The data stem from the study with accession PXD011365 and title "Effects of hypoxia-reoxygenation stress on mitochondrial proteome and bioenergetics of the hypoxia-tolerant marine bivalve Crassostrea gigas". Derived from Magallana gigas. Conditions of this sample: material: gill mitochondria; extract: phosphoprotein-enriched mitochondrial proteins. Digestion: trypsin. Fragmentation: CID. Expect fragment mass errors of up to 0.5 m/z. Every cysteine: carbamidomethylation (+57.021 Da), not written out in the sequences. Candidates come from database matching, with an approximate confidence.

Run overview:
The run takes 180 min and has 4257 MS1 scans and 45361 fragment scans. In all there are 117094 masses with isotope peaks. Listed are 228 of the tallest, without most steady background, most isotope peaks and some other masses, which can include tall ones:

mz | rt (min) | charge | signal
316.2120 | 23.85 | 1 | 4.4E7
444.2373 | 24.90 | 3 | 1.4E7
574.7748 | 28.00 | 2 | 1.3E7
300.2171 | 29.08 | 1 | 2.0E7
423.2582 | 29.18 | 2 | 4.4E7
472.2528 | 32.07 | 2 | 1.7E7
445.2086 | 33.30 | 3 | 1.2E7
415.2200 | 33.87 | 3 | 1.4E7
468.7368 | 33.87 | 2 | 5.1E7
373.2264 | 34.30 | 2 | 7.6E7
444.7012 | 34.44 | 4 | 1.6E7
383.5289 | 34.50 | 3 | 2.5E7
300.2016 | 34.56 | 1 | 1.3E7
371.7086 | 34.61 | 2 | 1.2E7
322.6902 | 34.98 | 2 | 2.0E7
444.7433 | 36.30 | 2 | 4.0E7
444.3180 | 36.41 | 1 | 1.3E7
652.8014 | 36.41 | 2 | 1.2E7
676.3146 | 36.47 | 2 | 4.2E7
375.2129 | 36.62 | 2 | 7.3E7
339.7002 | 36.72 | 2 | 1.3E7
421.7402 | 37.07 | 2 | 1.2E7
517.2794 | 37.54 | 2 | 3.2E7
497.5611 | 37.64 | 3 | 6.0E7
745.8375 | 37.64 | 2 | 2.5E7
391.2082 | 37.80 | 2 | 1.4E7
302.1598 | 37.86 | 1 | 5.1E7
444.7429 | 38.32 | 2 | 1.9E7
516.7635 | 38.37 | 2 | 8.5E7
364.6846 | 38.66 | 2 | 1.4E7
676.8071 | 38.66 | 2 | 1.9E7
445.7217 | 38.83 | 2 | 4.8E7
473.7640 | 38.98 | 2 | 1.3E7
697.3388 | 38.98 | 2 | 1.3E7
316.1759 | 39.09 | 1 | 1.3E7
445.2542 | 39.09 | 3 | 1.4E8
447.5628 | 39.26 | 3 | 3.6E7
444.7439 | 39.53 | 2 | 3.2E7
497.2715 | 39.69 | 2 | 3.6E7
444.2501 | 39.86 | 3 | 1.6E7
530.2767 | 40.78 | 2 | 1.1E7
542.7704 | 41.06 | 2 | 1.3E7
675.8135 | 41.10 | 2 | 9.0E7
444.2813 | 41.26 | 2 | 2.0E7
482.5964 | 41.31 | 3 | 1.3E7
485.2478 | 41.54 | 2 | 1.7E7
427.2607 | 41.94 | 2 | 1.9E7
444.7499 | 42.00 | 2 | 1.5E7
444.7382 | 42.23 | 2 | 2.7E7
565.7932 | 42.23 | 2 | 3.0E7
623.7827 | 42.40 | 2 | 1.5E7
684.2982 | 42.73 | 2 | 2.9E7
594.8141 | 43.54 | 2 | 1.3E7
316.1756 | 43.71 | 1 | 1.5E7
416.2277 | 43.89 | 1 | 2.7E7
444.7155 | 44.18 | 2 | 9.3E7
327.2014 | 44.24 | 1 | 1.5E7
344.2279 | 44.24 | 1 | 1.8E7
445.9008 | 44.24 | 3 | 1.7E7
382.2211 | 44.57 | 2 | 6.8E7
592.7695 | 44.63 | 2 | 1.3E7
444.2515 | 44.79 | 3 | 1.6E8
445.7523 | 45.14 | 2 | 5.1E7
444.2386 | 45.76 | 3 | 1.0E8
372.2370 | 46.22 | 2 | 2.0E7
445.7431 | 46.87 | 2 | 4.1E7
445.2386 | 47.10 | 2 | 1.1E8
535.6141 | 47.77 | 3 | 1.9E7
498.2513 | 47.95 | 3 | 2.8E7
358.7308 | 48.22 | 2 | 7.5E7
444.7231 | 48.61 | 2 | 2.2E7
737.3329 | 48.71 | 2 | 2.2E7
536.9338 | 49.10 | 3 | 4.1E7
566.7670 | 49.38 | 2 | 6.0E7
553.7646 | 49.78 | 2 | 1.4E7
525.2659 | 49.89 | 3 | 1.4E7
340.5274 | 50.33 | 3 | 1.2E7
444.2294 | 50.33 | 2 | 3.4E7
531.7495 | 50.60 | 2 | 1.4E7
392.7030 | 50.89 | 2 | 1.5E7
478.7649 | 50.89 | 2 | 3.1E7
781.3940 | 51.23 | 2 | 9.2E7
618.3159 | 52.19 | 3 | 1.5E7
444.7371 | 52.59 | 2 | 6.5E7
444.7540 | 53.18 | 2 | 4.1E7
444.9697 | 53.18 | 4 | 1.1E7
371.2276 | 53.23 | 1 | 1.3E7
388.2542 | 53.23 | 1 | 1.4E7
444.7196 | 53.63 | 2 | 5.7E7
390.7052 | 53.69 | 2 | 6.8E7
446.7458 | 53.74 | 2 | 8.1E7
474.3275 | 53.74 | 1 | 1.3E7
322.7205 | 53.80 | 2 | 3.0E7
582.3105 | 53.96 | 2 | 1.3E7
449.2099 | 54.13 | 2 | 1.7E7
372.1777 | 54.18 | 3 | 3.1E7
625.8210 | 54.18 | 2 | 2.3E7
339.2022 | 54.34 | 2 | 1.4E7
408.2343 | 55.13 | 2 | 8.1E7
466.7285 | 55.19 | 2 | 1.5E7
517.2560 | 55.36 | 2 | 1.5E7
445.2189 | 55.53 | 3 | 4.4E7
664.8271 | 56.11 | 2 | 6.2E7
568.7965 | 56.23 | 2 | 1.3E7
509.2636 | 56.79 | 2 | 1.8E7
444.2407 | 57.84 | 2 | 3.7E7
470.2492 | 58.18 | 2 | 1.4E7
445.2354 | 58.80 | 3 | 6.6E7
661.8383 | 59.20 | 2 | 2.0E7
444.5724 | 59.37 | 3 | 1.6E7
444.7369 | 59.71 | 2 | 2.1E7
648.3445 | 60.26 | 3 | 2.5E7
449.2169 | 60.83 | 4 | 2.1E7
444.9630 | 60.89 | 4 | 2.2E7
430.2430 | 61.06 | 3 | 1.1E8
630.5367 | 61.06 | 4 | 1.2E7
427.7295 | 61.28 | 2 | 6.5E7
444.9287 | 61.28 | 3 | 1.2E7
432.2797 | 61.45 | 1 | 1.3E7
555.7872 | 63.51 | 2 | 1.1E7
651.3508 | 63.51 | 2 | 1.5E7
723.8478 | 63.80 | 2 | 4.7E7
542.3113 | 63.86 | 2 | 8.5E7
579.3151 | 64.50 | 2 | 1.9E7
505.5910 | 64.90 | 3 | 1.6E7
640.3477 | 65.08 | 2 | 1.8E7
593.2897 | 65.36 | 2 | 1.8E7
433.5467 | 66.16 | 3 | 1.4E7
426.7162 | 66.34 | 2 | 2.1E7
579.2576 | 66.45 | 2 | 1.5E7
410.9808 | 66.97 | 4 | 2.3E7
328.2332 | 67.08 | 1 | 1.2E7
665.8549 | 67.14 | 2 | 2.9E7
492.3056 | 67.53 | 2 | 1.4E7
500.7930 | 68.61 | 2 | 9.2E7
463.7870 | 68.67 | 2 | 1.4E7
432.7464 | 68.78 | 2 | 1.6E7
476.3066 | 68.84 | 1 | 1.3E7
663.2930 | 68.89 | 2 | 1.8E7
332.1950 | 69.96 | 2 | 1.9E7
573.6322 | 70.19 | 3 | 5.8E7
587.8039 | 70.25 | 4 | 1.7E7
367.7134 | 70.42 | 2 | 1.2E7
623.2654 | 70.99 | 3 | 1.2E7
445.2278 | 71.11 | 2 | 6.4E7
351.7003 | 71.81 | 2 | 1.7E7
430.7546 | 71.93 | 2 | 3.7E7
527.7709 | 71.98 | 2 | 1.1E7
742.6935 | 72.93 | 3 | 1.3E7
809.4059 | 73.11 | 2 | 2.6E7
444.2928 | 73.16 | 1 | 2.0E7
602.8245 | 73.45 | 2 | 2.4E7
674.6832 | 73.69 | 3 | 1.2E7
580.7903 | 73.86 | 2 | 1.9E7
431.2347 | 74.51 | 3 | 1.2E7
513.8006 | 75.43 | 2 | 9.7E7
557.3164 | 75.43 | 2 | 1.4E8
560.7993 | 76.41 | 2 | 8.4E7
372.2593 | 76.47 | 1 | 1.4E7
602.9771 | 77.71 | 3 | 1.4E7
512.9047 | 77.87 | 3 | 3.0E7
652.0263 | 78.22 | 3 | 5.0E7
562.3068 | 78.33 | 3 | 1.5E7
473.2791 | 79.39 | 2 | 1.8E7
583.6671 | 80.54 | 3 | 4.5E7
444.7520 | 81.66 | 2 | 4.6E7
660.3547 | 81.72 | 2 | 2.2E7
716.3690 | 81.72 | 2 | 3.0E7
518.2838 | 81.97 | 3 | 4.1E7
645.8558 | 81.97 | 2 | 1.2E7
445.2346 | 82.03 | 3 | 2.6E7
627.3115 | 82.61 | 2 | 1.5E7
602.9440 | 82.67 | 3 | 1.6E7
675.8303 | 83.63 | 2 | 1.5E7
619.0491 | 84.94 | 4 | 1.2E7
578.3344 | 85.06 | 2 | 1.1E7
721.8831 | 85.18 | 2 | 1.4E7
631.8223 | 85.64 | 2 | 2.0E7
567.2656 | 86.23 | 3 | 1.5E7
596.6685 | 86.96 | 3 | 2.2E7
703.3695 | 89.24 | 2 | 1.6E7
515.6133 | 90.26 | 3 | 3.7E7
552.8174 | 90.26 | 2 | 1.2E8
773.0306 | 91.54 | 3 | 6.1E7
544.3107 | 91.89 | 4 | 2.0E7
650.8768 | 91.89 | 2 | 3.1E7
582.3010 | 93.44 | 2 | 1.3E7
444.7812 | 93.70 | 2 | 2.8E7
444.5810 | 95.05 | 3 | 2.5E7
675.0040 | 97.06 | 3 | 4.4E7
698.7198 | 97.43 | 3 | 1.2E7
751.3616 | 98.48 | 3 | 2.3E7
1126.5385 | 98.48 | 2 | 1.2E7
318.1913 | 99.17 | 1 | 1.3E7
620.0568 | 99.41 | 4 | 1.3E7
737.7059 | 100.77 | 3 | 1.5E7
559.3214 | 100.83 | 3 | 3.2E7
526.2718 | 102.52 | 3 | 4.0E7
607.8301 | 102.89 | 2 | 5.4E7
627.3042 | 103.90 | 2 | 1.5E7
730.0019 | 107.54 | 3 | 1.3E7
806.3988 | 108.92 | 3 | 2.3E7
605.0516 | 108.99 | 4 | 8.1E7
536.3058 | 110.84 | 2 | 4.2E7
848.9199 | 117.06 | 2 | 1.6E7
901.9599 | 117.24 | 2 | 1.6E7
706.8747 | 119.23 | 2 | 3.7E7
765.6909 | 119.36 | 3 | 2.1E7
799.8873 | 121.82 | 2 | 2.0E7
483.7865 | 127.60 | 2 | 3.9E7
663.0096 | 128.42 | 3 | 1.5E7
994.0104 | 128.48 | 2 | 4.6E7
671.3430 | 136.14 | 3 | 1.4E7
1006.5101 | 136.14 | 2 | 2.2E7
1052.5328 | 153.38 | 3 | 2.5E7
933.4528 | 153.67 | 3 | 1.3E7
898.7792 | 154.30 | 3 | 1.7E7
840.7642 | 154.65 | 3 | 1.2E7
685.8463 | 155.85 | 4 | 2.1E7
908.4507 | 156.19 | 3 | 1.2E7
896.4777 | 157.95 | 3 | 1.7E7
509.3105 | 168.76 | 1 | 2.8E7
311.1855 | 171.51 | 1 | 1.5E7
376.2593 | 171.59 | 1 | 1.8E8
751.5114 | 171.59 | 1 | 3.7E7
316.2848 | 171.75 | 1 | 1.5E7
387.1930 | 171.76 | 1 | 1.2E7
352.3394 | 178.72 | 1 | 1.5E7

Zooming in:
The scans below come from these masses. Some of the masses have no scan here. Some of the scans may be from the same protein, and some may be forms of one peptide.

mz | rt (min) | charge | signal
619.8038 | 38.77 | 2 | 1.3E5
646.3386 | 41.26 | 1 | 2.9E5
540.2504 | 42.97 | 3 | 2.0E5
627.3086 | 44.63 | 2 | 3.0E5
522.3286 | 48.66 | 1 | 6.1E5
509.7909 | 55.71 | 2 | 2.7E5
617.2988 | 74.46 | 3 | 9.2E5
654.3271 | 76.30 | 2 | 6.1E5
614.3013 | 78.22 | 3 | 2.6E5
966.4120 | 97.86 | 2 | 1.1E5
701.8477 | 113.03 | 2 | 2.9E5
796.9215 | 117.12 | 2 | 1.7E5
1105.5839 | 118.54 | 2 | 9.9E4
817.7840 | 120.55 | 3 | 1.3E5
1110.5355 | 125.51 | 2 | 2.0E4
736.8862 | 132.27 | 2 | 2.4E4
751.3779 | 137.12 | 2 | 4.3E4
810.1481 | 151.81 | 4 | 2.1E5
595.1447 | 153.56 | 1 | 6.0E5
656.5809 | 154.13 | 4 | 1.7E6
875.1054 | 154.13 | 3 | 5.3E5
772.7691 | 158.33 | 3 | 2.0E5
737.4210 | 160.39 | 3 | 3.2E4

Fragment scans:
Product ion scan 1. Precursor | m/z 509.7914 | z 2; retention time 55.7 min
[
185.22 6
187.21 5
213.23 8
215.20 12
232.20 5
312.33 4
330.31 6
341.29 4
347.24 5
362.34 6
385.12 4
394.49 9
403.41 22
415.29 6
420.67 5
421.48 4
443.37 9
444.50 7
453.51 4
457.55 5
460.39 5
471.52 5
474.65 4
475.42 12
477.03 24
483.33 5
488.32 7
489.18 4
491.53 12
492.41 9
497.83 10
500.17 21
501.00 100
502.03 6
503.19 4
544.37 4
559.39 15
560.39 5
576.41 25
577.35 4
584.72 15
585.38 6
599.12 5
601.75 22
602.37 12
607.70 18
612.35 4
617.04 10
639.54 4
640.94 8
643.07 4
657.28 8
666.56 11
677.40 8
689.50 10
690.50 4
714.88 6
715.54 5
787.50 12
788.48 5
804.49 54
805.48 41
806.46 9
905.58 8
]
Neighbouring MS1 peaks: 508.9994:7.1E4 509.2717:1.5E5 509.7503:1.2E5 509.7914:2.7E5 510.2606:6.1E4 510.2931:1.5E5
Matches:
  LTDLTLNTK, high
Source protein: Fibronectin type-III domain-containing protein (A0A8W8LP00, Magallana gigas)
Peaks accounted for: [(362.34, "y3"), (475.42, "y4"), (576.41, "y5"), (689.50, "y6"), (804.49, "y7"), (905.58, "y8"), (215.20, "b2"), (330.31, "b3"), (443.37, "b4"), (544.37, "b5"), (559.39, "y5-NH3"), (787.50, "y7-NH3"), (312.33, "b3-H2O"), (187.21, "a2"), (415.29, "a4"), (501.00, "p-H2O(2+)"), (560.39, "y5-NH3 isotope"), (577.35, "y5 isotope"), (690.50, "y6 isotope"), (788.48, "y7-NH3 isotope")]

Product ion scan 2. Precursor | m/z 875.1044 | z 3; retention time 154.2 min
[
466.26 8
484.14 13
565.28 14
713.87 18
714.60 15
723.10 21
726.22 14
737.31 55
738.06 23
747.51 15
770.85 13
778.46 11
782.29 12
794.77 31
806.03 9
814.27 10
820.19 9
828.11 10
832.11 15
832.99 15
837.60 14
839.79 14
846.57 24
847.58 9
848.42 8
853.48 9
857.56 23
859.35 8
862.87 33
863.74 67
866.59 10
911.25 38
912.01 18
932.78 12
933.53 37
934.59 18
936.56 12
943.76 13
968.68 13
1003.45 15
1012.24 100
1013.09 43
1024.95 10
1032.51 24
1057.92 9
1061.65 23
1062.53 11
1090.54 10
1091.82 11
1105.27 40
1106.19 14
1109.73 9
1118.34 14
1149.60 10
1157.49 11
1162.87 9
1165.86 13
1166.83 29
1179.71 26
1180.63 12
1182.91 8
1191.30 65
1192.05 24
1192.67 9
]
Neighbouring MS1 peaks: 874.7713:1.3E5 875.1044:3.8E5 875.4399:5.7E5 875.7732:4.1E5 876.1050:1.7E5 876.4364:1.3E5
Matches:
  ELGDSVSDEKLRDFVWNTLQSGK, high
Source protein: Citrate synthase (A0A8W8MWR9, Magallana gigas)
Peaks accounted for: [(747.51, "y7"), (933.53, "y8"), (1032.51, "y9"), (1179.71, "y10"), (726.22, "y12(2+)"), (911.25, "y15(2+)"), (968.68, "y16(2+)"), (1012.24, "y17(2+)"), (1061.65, "y18(2+)"), (1105.27, "y19(2+)"), (737.31, "y19(3+)"), (1162.87, "y20(2+)"), (1191.30, "y21(2+)"), (794.77, "y21(3+)"), (723.10, "b13(2+)"), (934.59, "y8 isotope"), (1180.63, "y10 isotope")]

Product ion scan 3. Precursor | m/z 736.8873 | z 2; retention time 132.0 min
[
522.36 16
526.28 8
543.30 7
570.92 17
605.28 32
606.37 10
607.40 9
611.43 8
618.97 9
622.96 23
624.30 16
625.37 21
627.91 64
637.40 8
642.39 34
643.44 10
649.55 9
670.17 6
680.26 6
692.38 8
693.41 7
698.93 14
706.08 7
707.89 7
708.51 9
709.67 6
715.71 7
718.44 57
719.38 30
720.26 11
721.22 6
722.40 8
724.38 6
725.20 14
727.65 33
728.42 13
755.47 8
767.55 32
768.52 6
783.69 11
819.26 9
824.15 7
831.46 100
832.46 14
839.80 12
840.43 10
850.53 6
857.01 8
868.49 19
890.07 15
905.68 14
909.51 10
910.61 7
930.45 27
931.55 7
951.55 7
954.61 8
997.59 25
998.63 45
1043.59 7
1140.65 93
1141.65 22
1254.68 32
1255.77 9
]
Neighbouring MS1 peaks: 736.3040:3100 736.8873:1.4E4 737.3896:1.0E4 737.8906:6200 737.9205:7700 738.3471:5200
Matches:
  SMNPLVLIDEVDK, high
Source protein: Lon protease homolog, mitochondrial (A0A8W8I0J4, Magallana gigas)
Peaks accounted for: [(605.28, "y5"), (718.44, "y6"), (831.46, "y7"), (930.45, "y8"), (1043.59, "y9"), (522.36, "y9(2+)"), (1140.65, "y10"), (570.92, "y10(2+)"), (1254.68, "y11"), (627.91, "y11(2+)"), (543.30, "b5"), (642.39, "b6"), (755.47, "b7"), (868.49, "b8"), (526.28, "b5-NH3"), (624.30, "b6-H2O"), (625.37, "b6-NH3"), (850.53, "b8-H2O"), (727.65, "p-H2O(2+)"), (606.37, "y5 isotope"), (643.44, "b6 isotope"), (719.38, "y6 isotope"), (832.46, "y7 isotope"), (931.55, "y8 isotope"), (1141.65, "y10 isotope"), (1255.77, "y11 isotope")]

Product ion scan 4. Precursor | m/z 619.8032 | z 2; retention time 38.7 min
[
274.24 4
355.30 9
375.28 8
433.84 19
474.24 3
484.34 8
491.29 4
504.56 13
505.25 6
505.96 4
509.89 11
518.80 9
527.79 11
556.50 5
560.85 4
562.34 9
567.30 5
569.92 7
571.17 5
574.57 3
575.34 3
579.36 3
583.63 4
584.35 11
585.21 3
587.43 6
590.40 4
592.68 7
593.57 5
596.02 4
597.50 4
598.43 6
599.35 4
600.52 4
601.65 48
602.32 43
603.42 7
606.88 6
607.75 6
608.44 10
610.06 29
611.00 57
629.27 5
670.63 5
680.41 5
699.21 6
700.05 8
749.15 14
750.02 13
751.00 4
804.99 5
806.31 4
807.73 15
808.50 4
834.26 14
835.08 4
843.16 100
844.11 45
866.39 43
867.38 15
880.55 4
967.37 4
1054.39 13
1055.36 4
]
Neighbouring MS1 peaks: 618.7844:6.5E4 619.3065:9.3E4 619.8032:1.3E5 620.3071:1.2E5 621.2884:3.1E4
Matches: unknown

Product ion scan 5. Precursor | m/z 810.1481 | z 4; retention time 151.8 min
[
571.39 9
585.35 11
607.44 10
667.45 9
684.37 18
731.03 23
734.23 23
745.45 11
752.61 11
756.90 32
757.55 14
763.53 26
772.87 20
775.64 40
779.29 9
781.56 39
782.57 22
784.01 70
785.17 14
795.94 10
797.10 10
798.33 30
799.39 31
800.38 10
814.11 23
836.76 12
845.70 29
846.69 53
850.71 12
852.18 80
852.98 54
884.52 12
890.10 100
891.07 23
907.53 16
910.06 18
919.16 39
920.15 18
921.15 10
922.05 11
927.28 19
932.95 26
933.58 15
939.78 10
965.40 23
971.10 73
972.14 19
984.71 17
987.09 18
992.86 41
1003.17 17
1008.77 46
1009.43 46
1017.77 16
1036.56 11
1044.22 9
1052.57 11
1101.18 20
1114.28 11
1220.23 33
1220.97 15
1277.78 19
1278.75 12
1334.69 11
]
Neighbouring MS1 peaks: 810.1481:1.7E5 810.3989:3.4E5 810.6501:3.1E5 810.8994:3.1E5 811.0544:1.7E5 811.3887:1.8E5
Matches:
  TLLNEIDPDNEFFQTSSIHLHSPEGATPK, high
Source protein: Lon protease homolog, mitochondrial (A0A8W8I0J4, Magallana gigas)
Peaks accounted for: [(1036.56, "y10"), (731.03, "y14(2+)"), (845.70, "y16(2+)"), (919.16, "y17(2+)"), (992.86, "y18(2+)"), (1114.28, "y20(2+)"), (1220.23, "y22(2+)"), (1277.78, "y23(2+)"), (852.18, "y23(3+)"), (971.10, "y26(3+)"), (1008.77, "y27(3+)"), (571.39, "b5"), (684.37, "b6"), (799.39, "b7"), (667.45, "b6-NH3"), (781.56, "y15(2+) or y21(3+)"), (932.95, "b16(2+) or y25(3+)"), (800.38, "b7 isotope")]

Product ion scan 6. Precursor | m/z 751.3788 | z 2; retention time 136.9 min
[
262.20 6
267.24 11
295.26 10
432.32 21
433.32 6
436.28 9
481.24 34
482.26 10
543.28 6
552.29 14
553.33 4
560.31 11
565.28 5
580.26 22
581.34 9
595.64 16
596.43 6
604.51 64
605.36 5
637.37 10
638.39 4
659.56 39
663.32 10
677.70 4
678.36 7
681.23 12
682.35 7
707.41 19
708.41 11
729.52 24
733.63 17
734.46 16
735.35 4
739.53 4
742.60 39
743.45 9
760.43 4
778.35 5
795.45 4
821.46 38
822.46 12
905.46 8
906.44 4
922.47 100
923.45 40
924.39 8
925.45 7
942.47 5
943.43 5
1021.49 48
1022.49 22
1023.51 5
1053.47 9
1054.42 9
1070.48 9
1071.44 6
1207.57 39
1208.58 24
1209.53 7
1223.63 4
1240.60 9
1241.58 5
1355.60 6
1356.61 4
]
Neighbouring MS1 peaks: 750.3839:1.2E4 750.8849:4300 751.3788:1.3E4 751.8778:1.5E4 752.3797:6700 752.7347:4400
Matches:
  FFWVTNFQGLDK, high
Source protein: Fibronectin type-III domain-containing protein (A0A8W8LP00, Magallana gigas)
Peaks accounted for: [(262.20, "y2"), (432.32, "y4"), (560.31, "y5"), (707.41, "y6"), (821.46, "y7"), (922.47, "y8"), (1021.49, "y9"), (1207.57, "y10"), (604.51, "y10(2+)"), (295.26, "b2"), (481.24, "b3"), (580.26, "b4"), (681.23, "b5"), (795.45, "b6"), (942.47, "b7"), (1070.48, "b8"), (1240.60, "b10"), (1355.60, "b11"), (543.28, "y5-NH3"), (905.46, "y8-NH3"), (663.32, "b5-H2O"), (778.35, "b6-NH3"), (1053.47, "b8-NH3"), (1223.63, "b10-NH3"), (267.24, "a2"), (552.29, "a4"), (742.60, "p-H2O(2+)"), (433.32, "y4 isotope"), (482.26, "b3 isotope"), (581.34, "b4 isotope"), (708.41, "y6 isotope"), (822.46, "y7 isotope"), (906.44, "y8-NH3 isotope"), (923.45, "y8 isotope"), (1022.49, "y9 isotope"), (1071.44, "b8 isotope"), (1208.58, "y10 isotope"), (1241.58, "b10 isotope"), (1356.61, "b11 isotope")]

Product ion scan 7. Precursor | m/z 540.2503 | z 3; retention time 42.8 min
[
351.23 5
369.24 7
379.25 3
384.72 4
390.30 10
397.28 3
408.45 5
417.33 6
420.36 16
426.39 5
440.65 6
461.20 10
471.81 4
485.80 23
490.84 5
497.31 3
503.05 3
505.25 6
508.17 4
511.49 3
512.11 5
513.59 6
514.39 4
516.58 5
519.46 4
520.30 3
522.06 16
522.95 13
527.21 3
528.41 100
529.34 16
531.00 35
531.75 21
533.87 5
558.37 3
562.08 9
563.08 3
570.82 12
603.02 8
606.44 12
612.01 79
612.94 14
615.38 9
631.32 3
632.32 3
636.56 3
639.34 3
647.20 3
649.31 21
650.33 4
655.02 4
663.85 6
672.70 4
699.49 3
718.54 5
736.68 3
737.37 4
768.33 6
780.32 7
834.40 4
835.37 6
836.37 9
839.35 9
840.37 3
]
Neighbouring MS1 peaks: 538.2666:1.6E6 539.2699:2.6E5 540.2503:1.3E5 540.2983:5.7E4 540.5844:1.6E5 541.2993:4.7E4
Matches:
  THSEALEAMSTADQK, high
Source protein: a variant or close relative of mitogen-activated protein kinase kinase (CGI_10009421, K1RIQ1, Magallana gigas)
Peaks accounted for: [(390.30, "y3"), (461.20, "y4"), (649.31, "y6"), (780.32, "y7"), (639.34, "b6"), (768.33, "b7"), (839.35, "b8"), (420.36, "b8(2+)"), (485.80, "b9(2+)"), (615.38, "b12(2+)"), (631.32, "y6-H2O"), (508.17, "b5-H2O"), (570.82, "b11-H2O(2+)"), (606.44, "b12-H2O(2+)"), (650.33, "y6 isotope"), (840.37, "b8 isotope")]

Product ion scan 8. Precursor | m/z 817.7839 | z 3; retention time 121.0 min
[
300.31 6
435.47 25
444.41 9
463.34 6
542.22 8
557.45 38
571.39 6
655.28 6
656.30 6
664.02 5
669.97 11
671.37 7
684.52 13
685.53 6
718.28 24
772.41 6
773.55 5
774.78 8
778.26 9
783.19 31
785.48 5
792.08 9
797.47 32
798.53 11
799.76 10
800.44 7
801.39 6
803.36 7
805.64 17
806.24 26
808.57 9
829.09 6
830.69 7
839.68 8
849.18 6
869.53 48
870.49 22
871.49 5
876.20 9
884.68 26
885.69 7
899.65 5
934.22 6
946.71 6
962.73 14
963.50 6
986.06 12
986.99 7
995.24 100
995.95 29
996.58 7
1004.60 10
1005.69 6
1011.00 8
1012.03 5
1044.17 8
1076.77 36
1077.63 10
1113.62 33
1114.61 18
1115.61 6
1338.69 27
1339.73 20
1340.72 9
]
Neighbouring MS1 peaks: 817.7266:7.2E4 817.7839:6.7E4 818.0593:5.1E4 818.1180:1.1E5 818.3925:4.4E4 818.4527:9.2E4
Matches:
  IKITEVLPEDAEPFPTGAVPSLK, fairly high
Source protein: Lon protease homolog, mitochondrial (A0A8W8I0J4, Magallana gigas)
Peaks accounted for: [(444.41, "y4"), (671.37, "y7"), (772.41, "y8"), (869.53, "y9"), (435.47, "y9(2+)"), (1113.62, "y11"), (557.45, "y11(2+)"), (884.68, "y17(2+)"), (934.22, "y18(2+)"), (684.52, "b6"), (797.47, "b7"), (1338.69, "b12"), (669.97, "b12(2+)"), (718.28, "b13(2+)"), (792.08, "b14(2+)"), (1004.60, "b19(2+)"), (783.19, "b14-H2O(2+)"), (1044.17, "b20-H2O(2+)"), (685.53, "b6 isotope"), (798.53, "b7 isotope"), (870.49, "y9 isotope"), (1114.61, "y11 isotope"), (1339.73, "b12 isotope")]

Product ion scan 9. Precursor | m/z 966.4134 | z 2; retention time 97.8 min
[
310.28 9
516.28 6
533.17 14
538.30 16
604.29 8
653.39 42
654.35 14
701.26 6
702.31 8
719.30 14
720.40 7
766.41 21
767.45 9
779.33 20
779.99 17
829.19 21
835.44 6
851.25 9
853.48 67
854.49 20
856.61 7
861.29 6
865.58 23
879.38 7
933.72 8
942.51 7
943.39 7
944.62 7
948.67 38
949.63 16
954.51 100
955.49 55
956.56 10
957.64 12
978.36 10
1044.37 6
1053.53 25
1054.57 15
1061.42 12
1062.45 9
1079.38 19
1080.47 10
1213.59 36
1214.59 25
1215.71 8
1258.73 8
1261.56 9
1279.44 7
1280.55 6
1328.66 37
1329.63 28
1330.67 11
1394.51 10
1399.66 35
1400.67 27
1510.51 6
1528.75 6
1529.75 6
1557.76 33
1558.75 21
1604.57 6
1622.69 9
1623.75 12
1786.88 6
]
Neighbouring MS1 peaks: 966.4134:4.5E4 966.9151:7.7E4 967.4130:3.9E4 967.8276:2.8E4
Matches:
  SDSNEADCVTSLDDIYK, high
Source protein: Lon protease homolog, mitochondrial (A0A8W8I0J4, Magallana gigas)
Peaks accounted for: [(310.28, "y2"), (538.30, "y4"), (653.39, "y5"), (766.41, "y6"), (853.48, "y7"), (954.51, "y8"), (1053.53, "y9"), (1213.59, "y10"), (1328.66, "y11"), (1399.66, "y12"), (1528.75, "y13"), (865.58, "y15(2+)"), (533.17, "b5"), (604.29, "b6"), (719.30, "b7"), (879.38, "b8"), (978.36, "b9"), (1079.38, "b10"), (1279.44, "b12"), (1394.51, "b13"), (1622.69, "b15"), (835.44, "y7-H2O"), (856.61, "y15-H2O(2+)"), (516.28, "b5-NH3"), (701.26, "b7-H2O"), (702.31, "b7-NH3"), (861.29, "b8-H2O"), (1061.42, "b10-H2O"), (1261.56, "b12-H2O"), (1604.57, "b15-H2O"), (957.64, "p-H2O(2+)"), (654.35, "y5 isotope"), (720.40, "b7 isotope"), (767.45, "y6 isotope"), (854.49, "y7 isotope"), (955.49, "y8 isotope"), (1054.57, "y9 isotope"), (1062.45, "b10-H2O isotope"), (1080.47, "b10 isotope"), (1214.59, "y10 isotope"), (1280.55, "b12 isotope"), (1329.63, "y11 isotope"), (1400.67, "y12 isotope"), (1529.75, "y13 isotope")]

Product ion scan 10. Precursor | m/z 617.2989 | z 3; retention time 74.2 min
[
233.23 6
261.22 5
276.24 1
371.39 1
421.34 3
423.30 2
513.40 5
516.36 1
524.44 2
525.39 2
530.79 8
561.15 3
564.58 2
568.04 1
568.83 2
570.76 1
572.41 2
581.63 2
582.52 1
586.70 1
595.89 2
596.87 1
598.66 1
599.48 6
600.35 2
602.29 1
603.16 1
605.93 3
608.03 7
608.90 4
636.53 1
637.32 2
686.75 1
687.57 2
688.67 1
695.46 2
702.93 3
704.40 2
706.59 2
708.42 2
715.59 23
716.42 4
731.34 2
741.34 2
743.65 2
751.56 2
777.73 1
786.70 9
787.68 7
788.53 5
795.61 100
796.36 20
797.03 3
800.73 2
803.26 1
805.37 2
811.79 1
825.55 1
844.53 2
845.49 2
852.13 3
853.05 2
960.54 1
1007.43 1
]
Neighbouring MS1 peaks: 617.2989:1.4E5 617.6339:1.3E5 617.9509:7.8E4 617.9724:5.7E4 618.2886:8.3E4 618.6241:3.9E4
Matches: no peptide assigned

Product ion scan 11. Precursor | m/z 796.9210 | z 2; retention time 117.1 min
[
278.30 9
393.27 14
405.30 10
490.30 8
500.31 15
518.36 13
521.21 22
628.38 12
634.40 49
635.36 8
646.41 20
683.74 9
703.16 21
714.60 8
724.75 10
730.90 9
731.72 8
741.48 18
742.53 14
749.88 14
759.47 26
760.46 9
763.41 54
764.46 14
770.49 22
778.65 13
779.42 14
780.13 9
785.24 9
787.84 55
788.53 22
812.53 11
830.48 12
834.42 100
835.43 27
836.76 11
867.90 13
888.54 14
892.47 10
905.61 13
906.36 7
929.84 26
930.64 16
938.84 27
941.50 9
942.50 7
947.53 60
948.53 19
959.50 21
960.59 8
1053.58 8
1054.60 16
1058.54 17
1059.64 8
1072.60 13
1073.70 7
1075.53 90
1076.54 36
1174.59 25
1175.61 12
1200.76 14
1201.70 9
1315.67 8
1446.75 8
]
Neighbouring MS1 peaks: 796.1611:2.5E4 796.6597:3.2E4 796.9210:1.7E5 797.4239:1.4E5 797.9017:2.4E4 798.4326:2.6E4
Matches:
  IGTFVQIAELQDMK, high
Source protein: Lon protease homolog, mitochondrial (A0A8W8I0J4, Magallana gigas)
Peaks accounted for: [(278.30, "y2"), (393.27, "y3"), (521.21, "y4"), (634.40, "y5"), (763.41, "y6"), (834.42, "y7"), (947.53, "y8"), (1075.53, "y9"), (1174.59, "y10"), (518.36, "b5"), (646.41, "b6"), (759.47, "b7"), (830.48, "b8"), (959.50, "b9"), (1072.60, "b10"), (1200.76, "b11"), (1315.67, "b12"), (1446.75, "b13"), (1058.54, "y9-NH3"), (500.31, "b5-H2O"), (628.38, "b6-H2O"), (741.48, "b7-H2O"), (812.53, "b8-H2O"), (941.50, "b9-H2O"), (1054.60, "b10-H2O"), (490.30, "a5"), (787.84, "p-H2O(2+)"), (635.36, "y5 isotope"), (760.46, "b7 isotope"), (764.46, "y6 isotope"), (835.43, "y7 isotope"), (948.53, "y8 isotope"), (960.59, "b9 isotope"), (1059.64, "y9-NH3 isotope"), (1073.70, "b10 isotope"), (1076.54, "y9 isotope"), (1175.61, "y10 isotope"), (1201.70, "b11 isotope")]

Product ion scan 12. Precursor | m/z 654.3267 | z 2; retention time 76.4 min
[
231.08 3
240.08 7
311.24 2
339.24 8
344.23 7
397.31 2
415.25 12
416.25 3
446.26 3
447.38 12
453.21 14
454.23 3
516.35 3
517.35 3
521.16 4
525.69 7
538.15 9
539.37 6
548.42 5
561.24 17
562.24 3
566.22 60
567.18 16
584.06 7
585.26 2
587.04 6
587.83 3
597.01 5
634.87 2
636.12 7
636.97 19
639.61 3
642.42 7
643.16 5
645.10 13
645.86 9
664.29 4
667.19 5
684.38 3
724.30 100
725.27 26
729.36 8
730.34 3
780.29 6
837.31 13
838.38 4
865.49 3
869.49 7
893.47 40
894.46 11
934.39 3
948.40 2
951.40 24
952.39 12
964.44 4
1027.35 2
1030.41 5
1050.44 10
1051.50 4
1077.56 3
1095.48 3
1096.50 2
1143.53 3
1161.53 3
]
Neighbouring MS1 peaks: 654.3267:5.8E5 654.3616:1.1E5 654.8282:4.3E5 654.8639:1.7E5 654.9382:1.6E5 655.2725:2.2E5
Matches:
  EQVNIYDDALK, high
Source protein: Lon protease homolog, mitochondrial (A0A8W8I0J4, Magallana gigas)
Peaks accounted for: [(446.26, "y4"), (561.24, "y5"), (724.30, "y6"), (837.31, "y7"), (951.40, "y8"), (1050.44, "y9"), (525.69, "y9(2+)"), (934.39, "y8-NH3"), (240.08, "b2-H2O"), (339.24, "b3-H2O"), (453.21, "b4-H2O"), (566.22, "b5-H2O"), (729.36, "b6-H2O"), (1030.41, "b9-H2O"), (1143.53, "b10-H2O"), (645.10, "p-H2O(2+)"), (562.24, "y5 isotope"), (725.27, "y6 isotope"), (838.38, "y7 isotope"), (952.39, "y8 isotope"), (1051.50, "y9 isotope")]

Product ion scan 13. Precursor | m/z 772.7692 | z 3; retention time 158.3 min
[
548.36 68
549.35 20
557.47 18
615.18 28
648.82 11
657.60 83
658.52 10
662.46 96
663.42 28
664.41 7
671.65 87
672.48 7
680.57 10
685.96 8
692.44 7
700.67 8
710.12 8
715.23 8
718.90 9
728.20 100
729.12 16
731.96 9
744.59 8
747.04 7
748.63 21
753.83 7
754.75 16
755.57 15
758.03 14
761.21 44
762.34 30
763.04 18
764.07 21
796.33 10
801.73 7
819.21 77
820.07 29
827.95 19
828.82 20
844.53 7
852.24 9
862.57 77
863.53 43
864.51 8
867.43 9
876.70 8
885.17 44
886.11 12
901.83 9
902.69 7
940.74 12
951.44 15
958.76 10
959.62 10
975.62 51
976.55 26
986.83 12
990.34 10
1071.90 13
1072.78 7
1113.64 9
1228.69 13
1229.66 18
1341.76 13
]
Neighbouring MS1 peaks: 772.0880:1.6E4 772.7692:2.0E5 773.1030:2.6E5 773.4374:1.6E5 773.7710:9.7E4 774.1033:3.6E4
Matches:
  ATTAAVVETIRDIISLNPIYR, high
Source protein: Lon protease homolog, mitochondrial (A0A8W8I0J4, Magallana gigas)
Peaks accounted for: [(548.36, "y4"), (662.46, "y5"), (862.57, "y7"), (975.62, "y8"), (680.57, "y11(2+)"), (852.24, "y14(2+)"), (901.83, "y15(2+)"), (951.44, "y16(2+)"), (986.83, "y17(2+)"), (1113.64, "b11"), (557.47, "b11(2+)"), (1228.69, "b12"), (615.18, "b12(2+)"), (1341.76, "b13"), (671.65, "b13(2+)"), (728.20, "b14(2+)"), (827.95, "b16(2+)"), (885.17, "b17(2+)"), (990.34, "b19(2+)"), (1071.90, "b20(2+)"), (819.21, "b16-H2O(2+)"), (549.35, "y4 isotope"), (663.42, "y5 isotope"), (863.53, "y7 isotope"), (976.55, "y8 isotope")]

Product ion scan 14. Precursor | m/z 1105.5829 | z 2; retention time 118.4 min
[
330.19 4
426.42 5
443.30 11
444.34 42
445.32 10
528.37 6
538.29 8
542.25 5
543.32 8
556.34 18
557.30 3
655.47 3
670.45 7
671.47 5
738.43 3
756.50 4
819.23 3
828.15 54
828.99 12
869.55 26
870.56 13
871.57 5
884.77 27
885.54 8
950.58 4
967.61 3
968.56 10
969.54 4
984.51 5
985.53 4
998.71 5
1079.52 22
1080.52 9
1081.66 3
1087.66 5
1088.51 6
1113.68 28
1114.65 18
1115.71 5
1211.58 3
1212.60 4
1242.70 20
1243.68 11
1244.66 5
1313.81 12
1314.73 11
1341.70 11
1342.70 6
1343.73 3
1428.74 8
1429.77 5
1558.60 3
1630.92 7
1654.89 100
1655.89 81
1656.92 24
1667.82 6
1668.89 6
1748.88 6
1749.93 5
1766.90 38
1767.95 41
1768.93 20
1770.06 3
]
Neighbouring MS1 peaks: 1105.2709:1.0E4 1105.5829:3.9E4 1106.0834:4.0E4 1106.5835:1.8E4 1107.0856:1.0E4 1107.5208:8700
Relative to scan 8, this peptide measures about 241.18 Da lighter. Recurring here: scan 8's y4, y7, y9, y11 and y17(2+). Shifted by that mass: scan 8's b6 to 443.30 (b4 here), b7 to 556.34 (b5 here).
Matches:
  ITEVLPEDAEPFPTGAVPSLK, high
Source protein: Lon protease homolog, mitochondrial (A0A8W8I0J4, Magallana gigas)
Peaks accounted for: [(444.34, "y4"), (543.32, "y5"), (671.47, "y7"), (869.55, "y9"), (1113.68, "y11"), (1242.70, "y12"), (1313.81, "y13"), (1428.74, "y14"), (1654.89, "y16"), (828.15, "y16(2+)"), (1767.95, "y17"), (884.77, "y17(2+)"), (443.30, "b4"), (556.34, "b5"), (968.56, "b9"), (1341.70, "b12"), (1667.82, "b16"), (1766.90, "b17"), (330.19, "y3-NH3"), (538.29, "b5-H2O"), (950.58, "b9-H2O"), (1079.52, "b10-H2O"), (1748.88, "b17-H2O"), (528.37, "a5"), (445.32, "y4 isotope"), (557.30, "b5 isotope"), (870.56, "y9 isotope"), (969.54, "b9 isotope"), (1080.52, "b10-H2O isotope"), (1114.65, "y11 isotope"), (1243.68, "y12 isotope"), (1314.73, "y13 isotope"), (1342.70, "b12 isotope"), (1429.77, "y14 isotope"), (1655.89, "y16 isotope"), (1668.89, "b16 isotope"), (1768.93, "y17 isotope")]

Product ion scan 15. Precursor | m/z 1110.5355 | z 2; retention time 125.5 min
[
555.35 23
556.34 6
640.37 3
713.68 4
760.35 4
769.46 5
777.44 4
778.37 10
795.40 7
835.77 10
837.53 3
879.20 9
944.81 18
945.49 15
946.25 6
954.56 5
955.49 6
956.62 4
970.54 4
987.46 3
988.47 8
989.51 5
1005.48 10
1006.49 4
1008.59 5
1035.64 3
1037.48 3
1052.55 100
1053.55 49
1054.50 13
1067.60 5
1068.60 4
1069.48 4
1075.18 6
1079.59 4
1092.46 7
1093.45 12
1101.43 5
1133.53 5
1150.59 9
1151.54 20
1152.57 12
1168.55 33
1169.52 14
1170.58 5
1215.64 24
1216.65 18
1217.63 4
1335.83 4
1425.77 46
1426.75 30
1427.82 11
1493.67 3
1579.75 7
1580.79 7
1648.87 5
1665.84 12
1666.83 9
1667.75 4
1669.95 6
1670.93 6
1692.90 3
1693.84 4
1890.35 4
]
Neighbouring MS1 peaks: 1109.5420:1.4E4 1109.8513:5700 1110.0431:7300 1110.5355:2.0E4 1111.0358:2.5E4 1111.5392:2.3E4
Matches:
  FNSDSPFPLYPGETLPDAPR, fairly high
Source protein: Major vault protein (A0A8W8JDU6, Magallana gigas)
Peaks accounted for: [(555.35, "y5"), (769.46, "y7"), (955.49, "y9"), (1052.55, "y10"), (1215.64, "y11"), (1425.77, "y13"), (1669.95, "y15"), (835.77, "y15(2+)"), (879.20, "y16(2+)"), (795.40, "b7"), (1005.48, "b9"), (1168.55, "b10"), (1665.84, "b15"), (1035.64, "y10-NH3"), (777.44, "b7-H2O"), (778.37, "b7-NH3"), (987.46, "b9-H2O"), (988.47, "b9-NH3"), (1150.59, "b10-H2O"), (1151.54, "b10-NH3"), (1648.87, "b15-NH3"), (556.34, "y5 isotope"), (956.62, "y9 isotope"), (989.51, "b9-NH3 isotope"), (1006.49, "b9 isotope"), (1053.55, "y10 isotope"), (1152.57, "b10-NH3 isotope"), (1169.52, "b10 isotope"), (1216.65, "y11 isotope"), (1426.75, "y13 isotope"), (1666.83, "b15 isotope"), (1670.93, "y15 isotope")]

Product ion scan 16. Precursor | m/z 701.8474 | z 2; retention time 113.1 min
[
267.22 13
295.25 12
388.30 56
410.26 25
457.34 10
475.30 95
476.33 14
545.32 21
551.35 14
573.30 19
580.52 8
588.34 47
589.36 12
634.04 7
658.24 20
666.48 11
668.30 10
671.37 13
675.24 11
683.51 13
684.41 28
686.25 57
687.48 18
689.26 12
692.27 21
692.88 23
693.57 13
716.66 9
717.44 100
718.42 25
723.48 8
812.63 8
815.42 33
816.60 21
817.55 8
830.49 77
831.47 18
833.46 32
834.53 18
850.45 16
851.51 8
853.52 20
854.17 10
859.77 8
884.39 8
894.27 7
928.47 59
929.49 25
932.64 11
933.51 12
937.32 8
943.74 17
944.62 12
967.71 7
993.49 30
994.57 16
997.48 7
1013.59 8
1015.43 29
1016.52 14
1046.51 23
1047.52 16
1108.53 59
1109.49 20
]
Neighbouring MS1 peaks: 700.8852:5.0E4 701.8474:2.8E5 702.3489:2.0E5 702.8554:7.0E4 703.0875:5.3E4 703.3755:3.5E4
Matches:
  FFDYIEISPGSK, high
Source protein: Magnesium-dependent phosphatase 1 (CGI_10021417, K1QJF0, Magallana gigas)
Peaks accounted for: [(388.30, "y4"), (475.30, "y5"), (588.34, "y6"), (717.44, "y7"), (830.49, "y8"), (993.49, "y9"), (1108.53, "y10"), (295.25, "b2"), (410.26, "b3"), (573.30, "b4"), (686.25, "b5"), (815.42, "b6"), (928.47, "b7"), (1015.43, "b8"), (812.63, "y8-H2O"), (668.30, "b5-H2O"), (997.48, "b8-H2O"), (267.22, "a2"), (545.32, "a4"), (692.88, "p-H2O(2+)"), (476.33, "y5 isotope"), (589.36, "y6 isotope"), (718.42, "y7 isotope"), (816.60, "b6 isotope"), (831.47, "y8 isotope"), (929.49, "b7 isotope"), (994.57, "y9 isotope"), (1016.52, "b8 isotope"), (1109.49, "y10 isotope")]

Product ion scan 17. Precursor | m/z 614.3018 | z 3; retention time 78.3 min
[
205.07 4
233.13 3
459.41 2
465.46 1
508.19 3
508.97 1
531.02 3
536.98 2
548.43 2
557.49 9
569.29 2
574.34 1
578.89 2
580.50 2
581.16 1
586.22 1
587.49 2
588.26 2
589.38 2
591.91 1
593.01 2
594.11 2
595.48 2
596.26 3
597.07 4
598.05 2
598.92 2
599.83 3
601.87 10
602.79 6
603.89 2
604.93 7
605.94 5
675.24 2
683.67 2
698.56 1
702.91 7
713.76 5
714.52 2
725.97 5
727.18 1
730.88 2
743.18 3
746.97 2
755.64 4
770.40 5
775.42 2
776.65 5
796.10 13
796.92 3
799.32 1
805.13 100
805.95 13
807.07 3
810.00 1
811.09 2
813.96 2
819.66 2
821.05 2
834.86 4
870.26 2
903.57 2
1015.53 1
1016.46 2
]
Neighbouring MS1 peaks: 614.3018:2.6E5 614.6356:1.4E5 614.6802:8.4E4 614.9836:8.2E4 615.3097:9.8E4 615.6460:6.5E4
Matches:
  TMGTCFVDINKQDLAK, high
Source protein: mitogen-activated protein kinase kinase (CGI_10009421, K1RIQ1, Magallana gigas)
Peaks accounted for: [(725.97, "y12(2+)"), (776.65, "y13(2+)"), (805.13, "y14(2+)"), (233.13, "b2"), (557.49, "y5-NH3"), (796.10, "y14-H2O(2+)"), (205.07, "a2")]

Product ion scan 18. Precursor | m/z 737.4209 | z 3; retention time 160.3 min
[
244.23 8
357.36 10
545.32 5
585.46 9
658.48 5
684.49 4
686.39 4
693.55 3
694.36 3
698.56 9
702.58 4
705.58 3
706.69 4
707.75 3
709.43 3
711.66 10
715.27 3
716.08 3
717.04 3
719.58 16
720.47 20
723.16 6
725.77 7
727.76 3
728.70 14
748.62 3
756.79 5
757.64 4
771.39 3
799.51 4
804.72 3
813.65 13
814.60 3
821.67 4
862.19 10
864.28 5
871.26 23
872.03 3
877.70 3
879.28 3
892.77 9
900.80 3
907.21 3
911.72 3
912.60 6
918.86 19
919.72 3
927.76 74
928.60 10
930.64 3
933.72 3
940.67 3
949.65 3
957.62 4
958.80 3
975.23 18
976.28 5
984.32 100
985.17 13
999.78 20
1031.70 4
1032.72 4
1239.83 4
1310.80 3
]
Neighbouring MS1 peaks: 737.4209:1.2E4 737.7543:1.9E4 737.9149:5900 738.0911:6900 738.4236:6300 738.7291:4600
Matches:
  VLTIGANLGTALECVLDIIPK, fairly high
Source protein: Heterogeneous nuclear ribonucleoprotein K (CGI_10019631, K1Q324, Magallana gigas)
Peaks accounted for: [(244.23, "y2"), (357.36, "y3"), (585.46, "y5"), (698.56, "y6"), (957.62, "y8"), (686.39, "y12(2+)"), (715.27, "y13(2+)"), (864.28, "y16(2+)"), (892.77, "y17(2+)"), (999.78, "y19(2+)"), (813.65, "b16(2+)"), (871.26, "b17(2+)"), (927.76, "b18(2+)"), (984.32, "b19(2+)"), (862.19, "b17-H2O(2+)"), (918.86, "b18-H2O(2+)"), (975.23, "b19-H2O(2+)"), (958.80, "y8 isotope")]

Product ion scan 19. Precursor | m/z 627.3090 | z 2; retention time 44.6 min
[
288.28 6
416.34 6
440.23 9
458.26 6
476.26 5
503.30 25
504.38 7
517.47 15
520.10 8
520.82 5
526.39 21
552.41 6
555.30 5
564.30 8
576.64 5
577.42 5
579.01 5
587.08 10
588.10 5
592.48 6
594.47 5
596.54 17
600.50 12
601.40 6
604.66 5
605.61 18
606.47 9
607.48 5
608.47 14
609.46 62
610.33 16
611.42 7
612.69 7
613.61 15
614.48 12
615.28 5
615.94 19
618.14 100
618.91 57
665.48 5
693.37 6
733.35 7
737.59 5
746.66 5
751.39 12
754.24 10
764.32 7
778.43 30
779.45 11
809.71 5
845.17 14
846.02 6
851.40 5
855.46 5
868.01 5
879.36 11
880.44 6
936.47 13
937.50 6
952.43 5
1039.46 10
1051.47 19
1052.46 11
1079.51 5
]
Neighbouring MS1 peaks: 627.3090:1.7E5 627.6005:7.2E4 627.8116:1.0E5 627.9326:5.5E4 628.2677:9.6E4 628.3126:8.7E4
Matches:
  TTDGTFQSQIR, high
Source protein: Sushi, nidogen and EGF-like domain-containing protein 1 (A0A8W8KU62, Magallana gigas)
Peaks accounted for: [(288.28, "y2"), (416.34, "y3"), (503.30, "y4"), (778.43, "y6"), (879.36, "y7"), (440.23, "y7(2+)"), (936.47, "y8"), (1051.47, "y9"), (526.39, "y9(2+)"), (476.26, "b5"), (751.39, "b7"), (1079.51, "b10"), (458.26, "b5-H2O"), (733.35, "b7-H2O"), (618.14, "p-H2O(2+)"), (504.38, "y4 isotope"), (779.45, "y6 isotope"), (880.44, "y7 isotope"), (937.50, "y8 isotope"), (1052.46, "y9 isotope")]

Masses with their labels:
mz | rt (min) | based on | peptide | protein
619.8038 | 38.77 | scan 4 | unknown | -
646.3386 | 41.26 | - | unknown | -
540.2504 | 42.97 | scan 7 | THSEALEAMSTADQK | a variant or close relative of mitogen-activated protein kinase kinase (K1RIQ1)
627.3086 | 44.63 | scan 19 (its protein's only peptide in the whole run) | TTDGTFQSQIR | Sushi, nidogen and EGF-like domain-containing protein 1 (A0A8W8KU62) (rests on one peptide)
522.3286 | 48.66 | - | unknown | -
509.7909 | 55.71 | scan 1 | LTDLTLNTK | Fibronectin type-III domain-containing protein (A0A8W8LP00)
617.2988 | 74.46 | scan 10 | unknown | -
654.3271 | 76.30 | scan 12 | EQVNIYDDALK | Lon protease homolog, mitochondrial (A0A8W8I0J4)
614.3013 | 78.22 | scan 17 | TMGTCFVDINKQDLAK | mitogen-activated protein kinase kinase (K1RIQ1)
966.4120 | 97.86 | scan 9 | SDSNEADCVTSLDDIYK | Lon protease homolog, mitochondrial (A0A8W8I0J4)
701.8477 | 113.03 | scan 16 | FFDYIEISPGSK | Magnesium-dependent phosphatase 1 (K1QJF0)
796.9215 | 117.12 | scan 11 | IGTFVQIAELQDMK | Lon protease homolog, mitochondrial (A0A8W8I0J4)
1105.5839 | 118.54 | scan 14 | ITEVLPEDAEPFPTGAVPSLK | Lon protease homolog, mitochondrial (A0A8W8I0J4)
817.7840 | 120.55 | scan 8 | IKITEVLPEDAEPFPTGAVPSLK | Lon protease homolog, mitochondrial (A0A8W8I0J4)
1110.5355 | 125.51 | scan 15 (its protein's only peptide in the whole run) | FNSDSPFPLYPGETLPDAPR | Major vault protein (A0A8W8JDU6) (rests on one peptide)
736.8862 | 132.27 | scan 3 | SMNPLVLIDEVDK | Lon protease homolog, mitochondrial (A0A8W8I0J4)
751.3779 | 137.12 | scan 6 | FFWVTNFQGLDK | Fibronectin type-III domain-containing protein (A0A8W8LP00)
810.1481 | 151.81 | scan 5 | TLLNEIDPDNEFFQTSSIHLHSPEGATPK | Lon protease homolog, mitochondrial (A0A8W8I0J4)
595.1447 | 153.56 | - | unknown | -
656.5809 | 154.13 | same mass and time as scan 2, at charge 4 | ELGDSVSDEKLRDFVWNTLQSGK | Citrate synthase (A0A8W8MWR9)
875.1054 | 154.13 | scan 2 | ELGDSVSDEKLRDFVWNTLQSGK | Citrate synthase (A0A8W8MWR9)
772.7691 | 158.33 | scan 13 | ATTAAVVETIRDIISLNPIYR | Lon protease homolog, mitochondrial (A0A8W8I0J4)
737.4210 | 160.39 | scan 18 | VLTIGANLGTALECVLDIIPK | Heterogeneous nuclear ribonucleoprotein K (K1Q324)

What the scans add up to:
- Scans 1 and 6: 2 peptides of Fibronectin type-III domain-containing protein (A0A8W8LP00, Magallana gigas). These scans cover residues 157-165 and 431-442 of its 703 residues.
- Scans 3, 5, 8, 9, 11, 12, 13 and 14: 8 peptides of Lon protease homolog, mitochondrial (A0A8W8I0J4, Magallana gigas). These scans cover residues 192-222, 235-257, 345-365, 635-647, 741-751 and 876-904 of its 1007 residues.
- Scans 7 and 17: 2 peptides of mitogen-activated protein kinase kinase (CGI_10009421, K1RIQ1, Magallana gigas) or of its close relatives.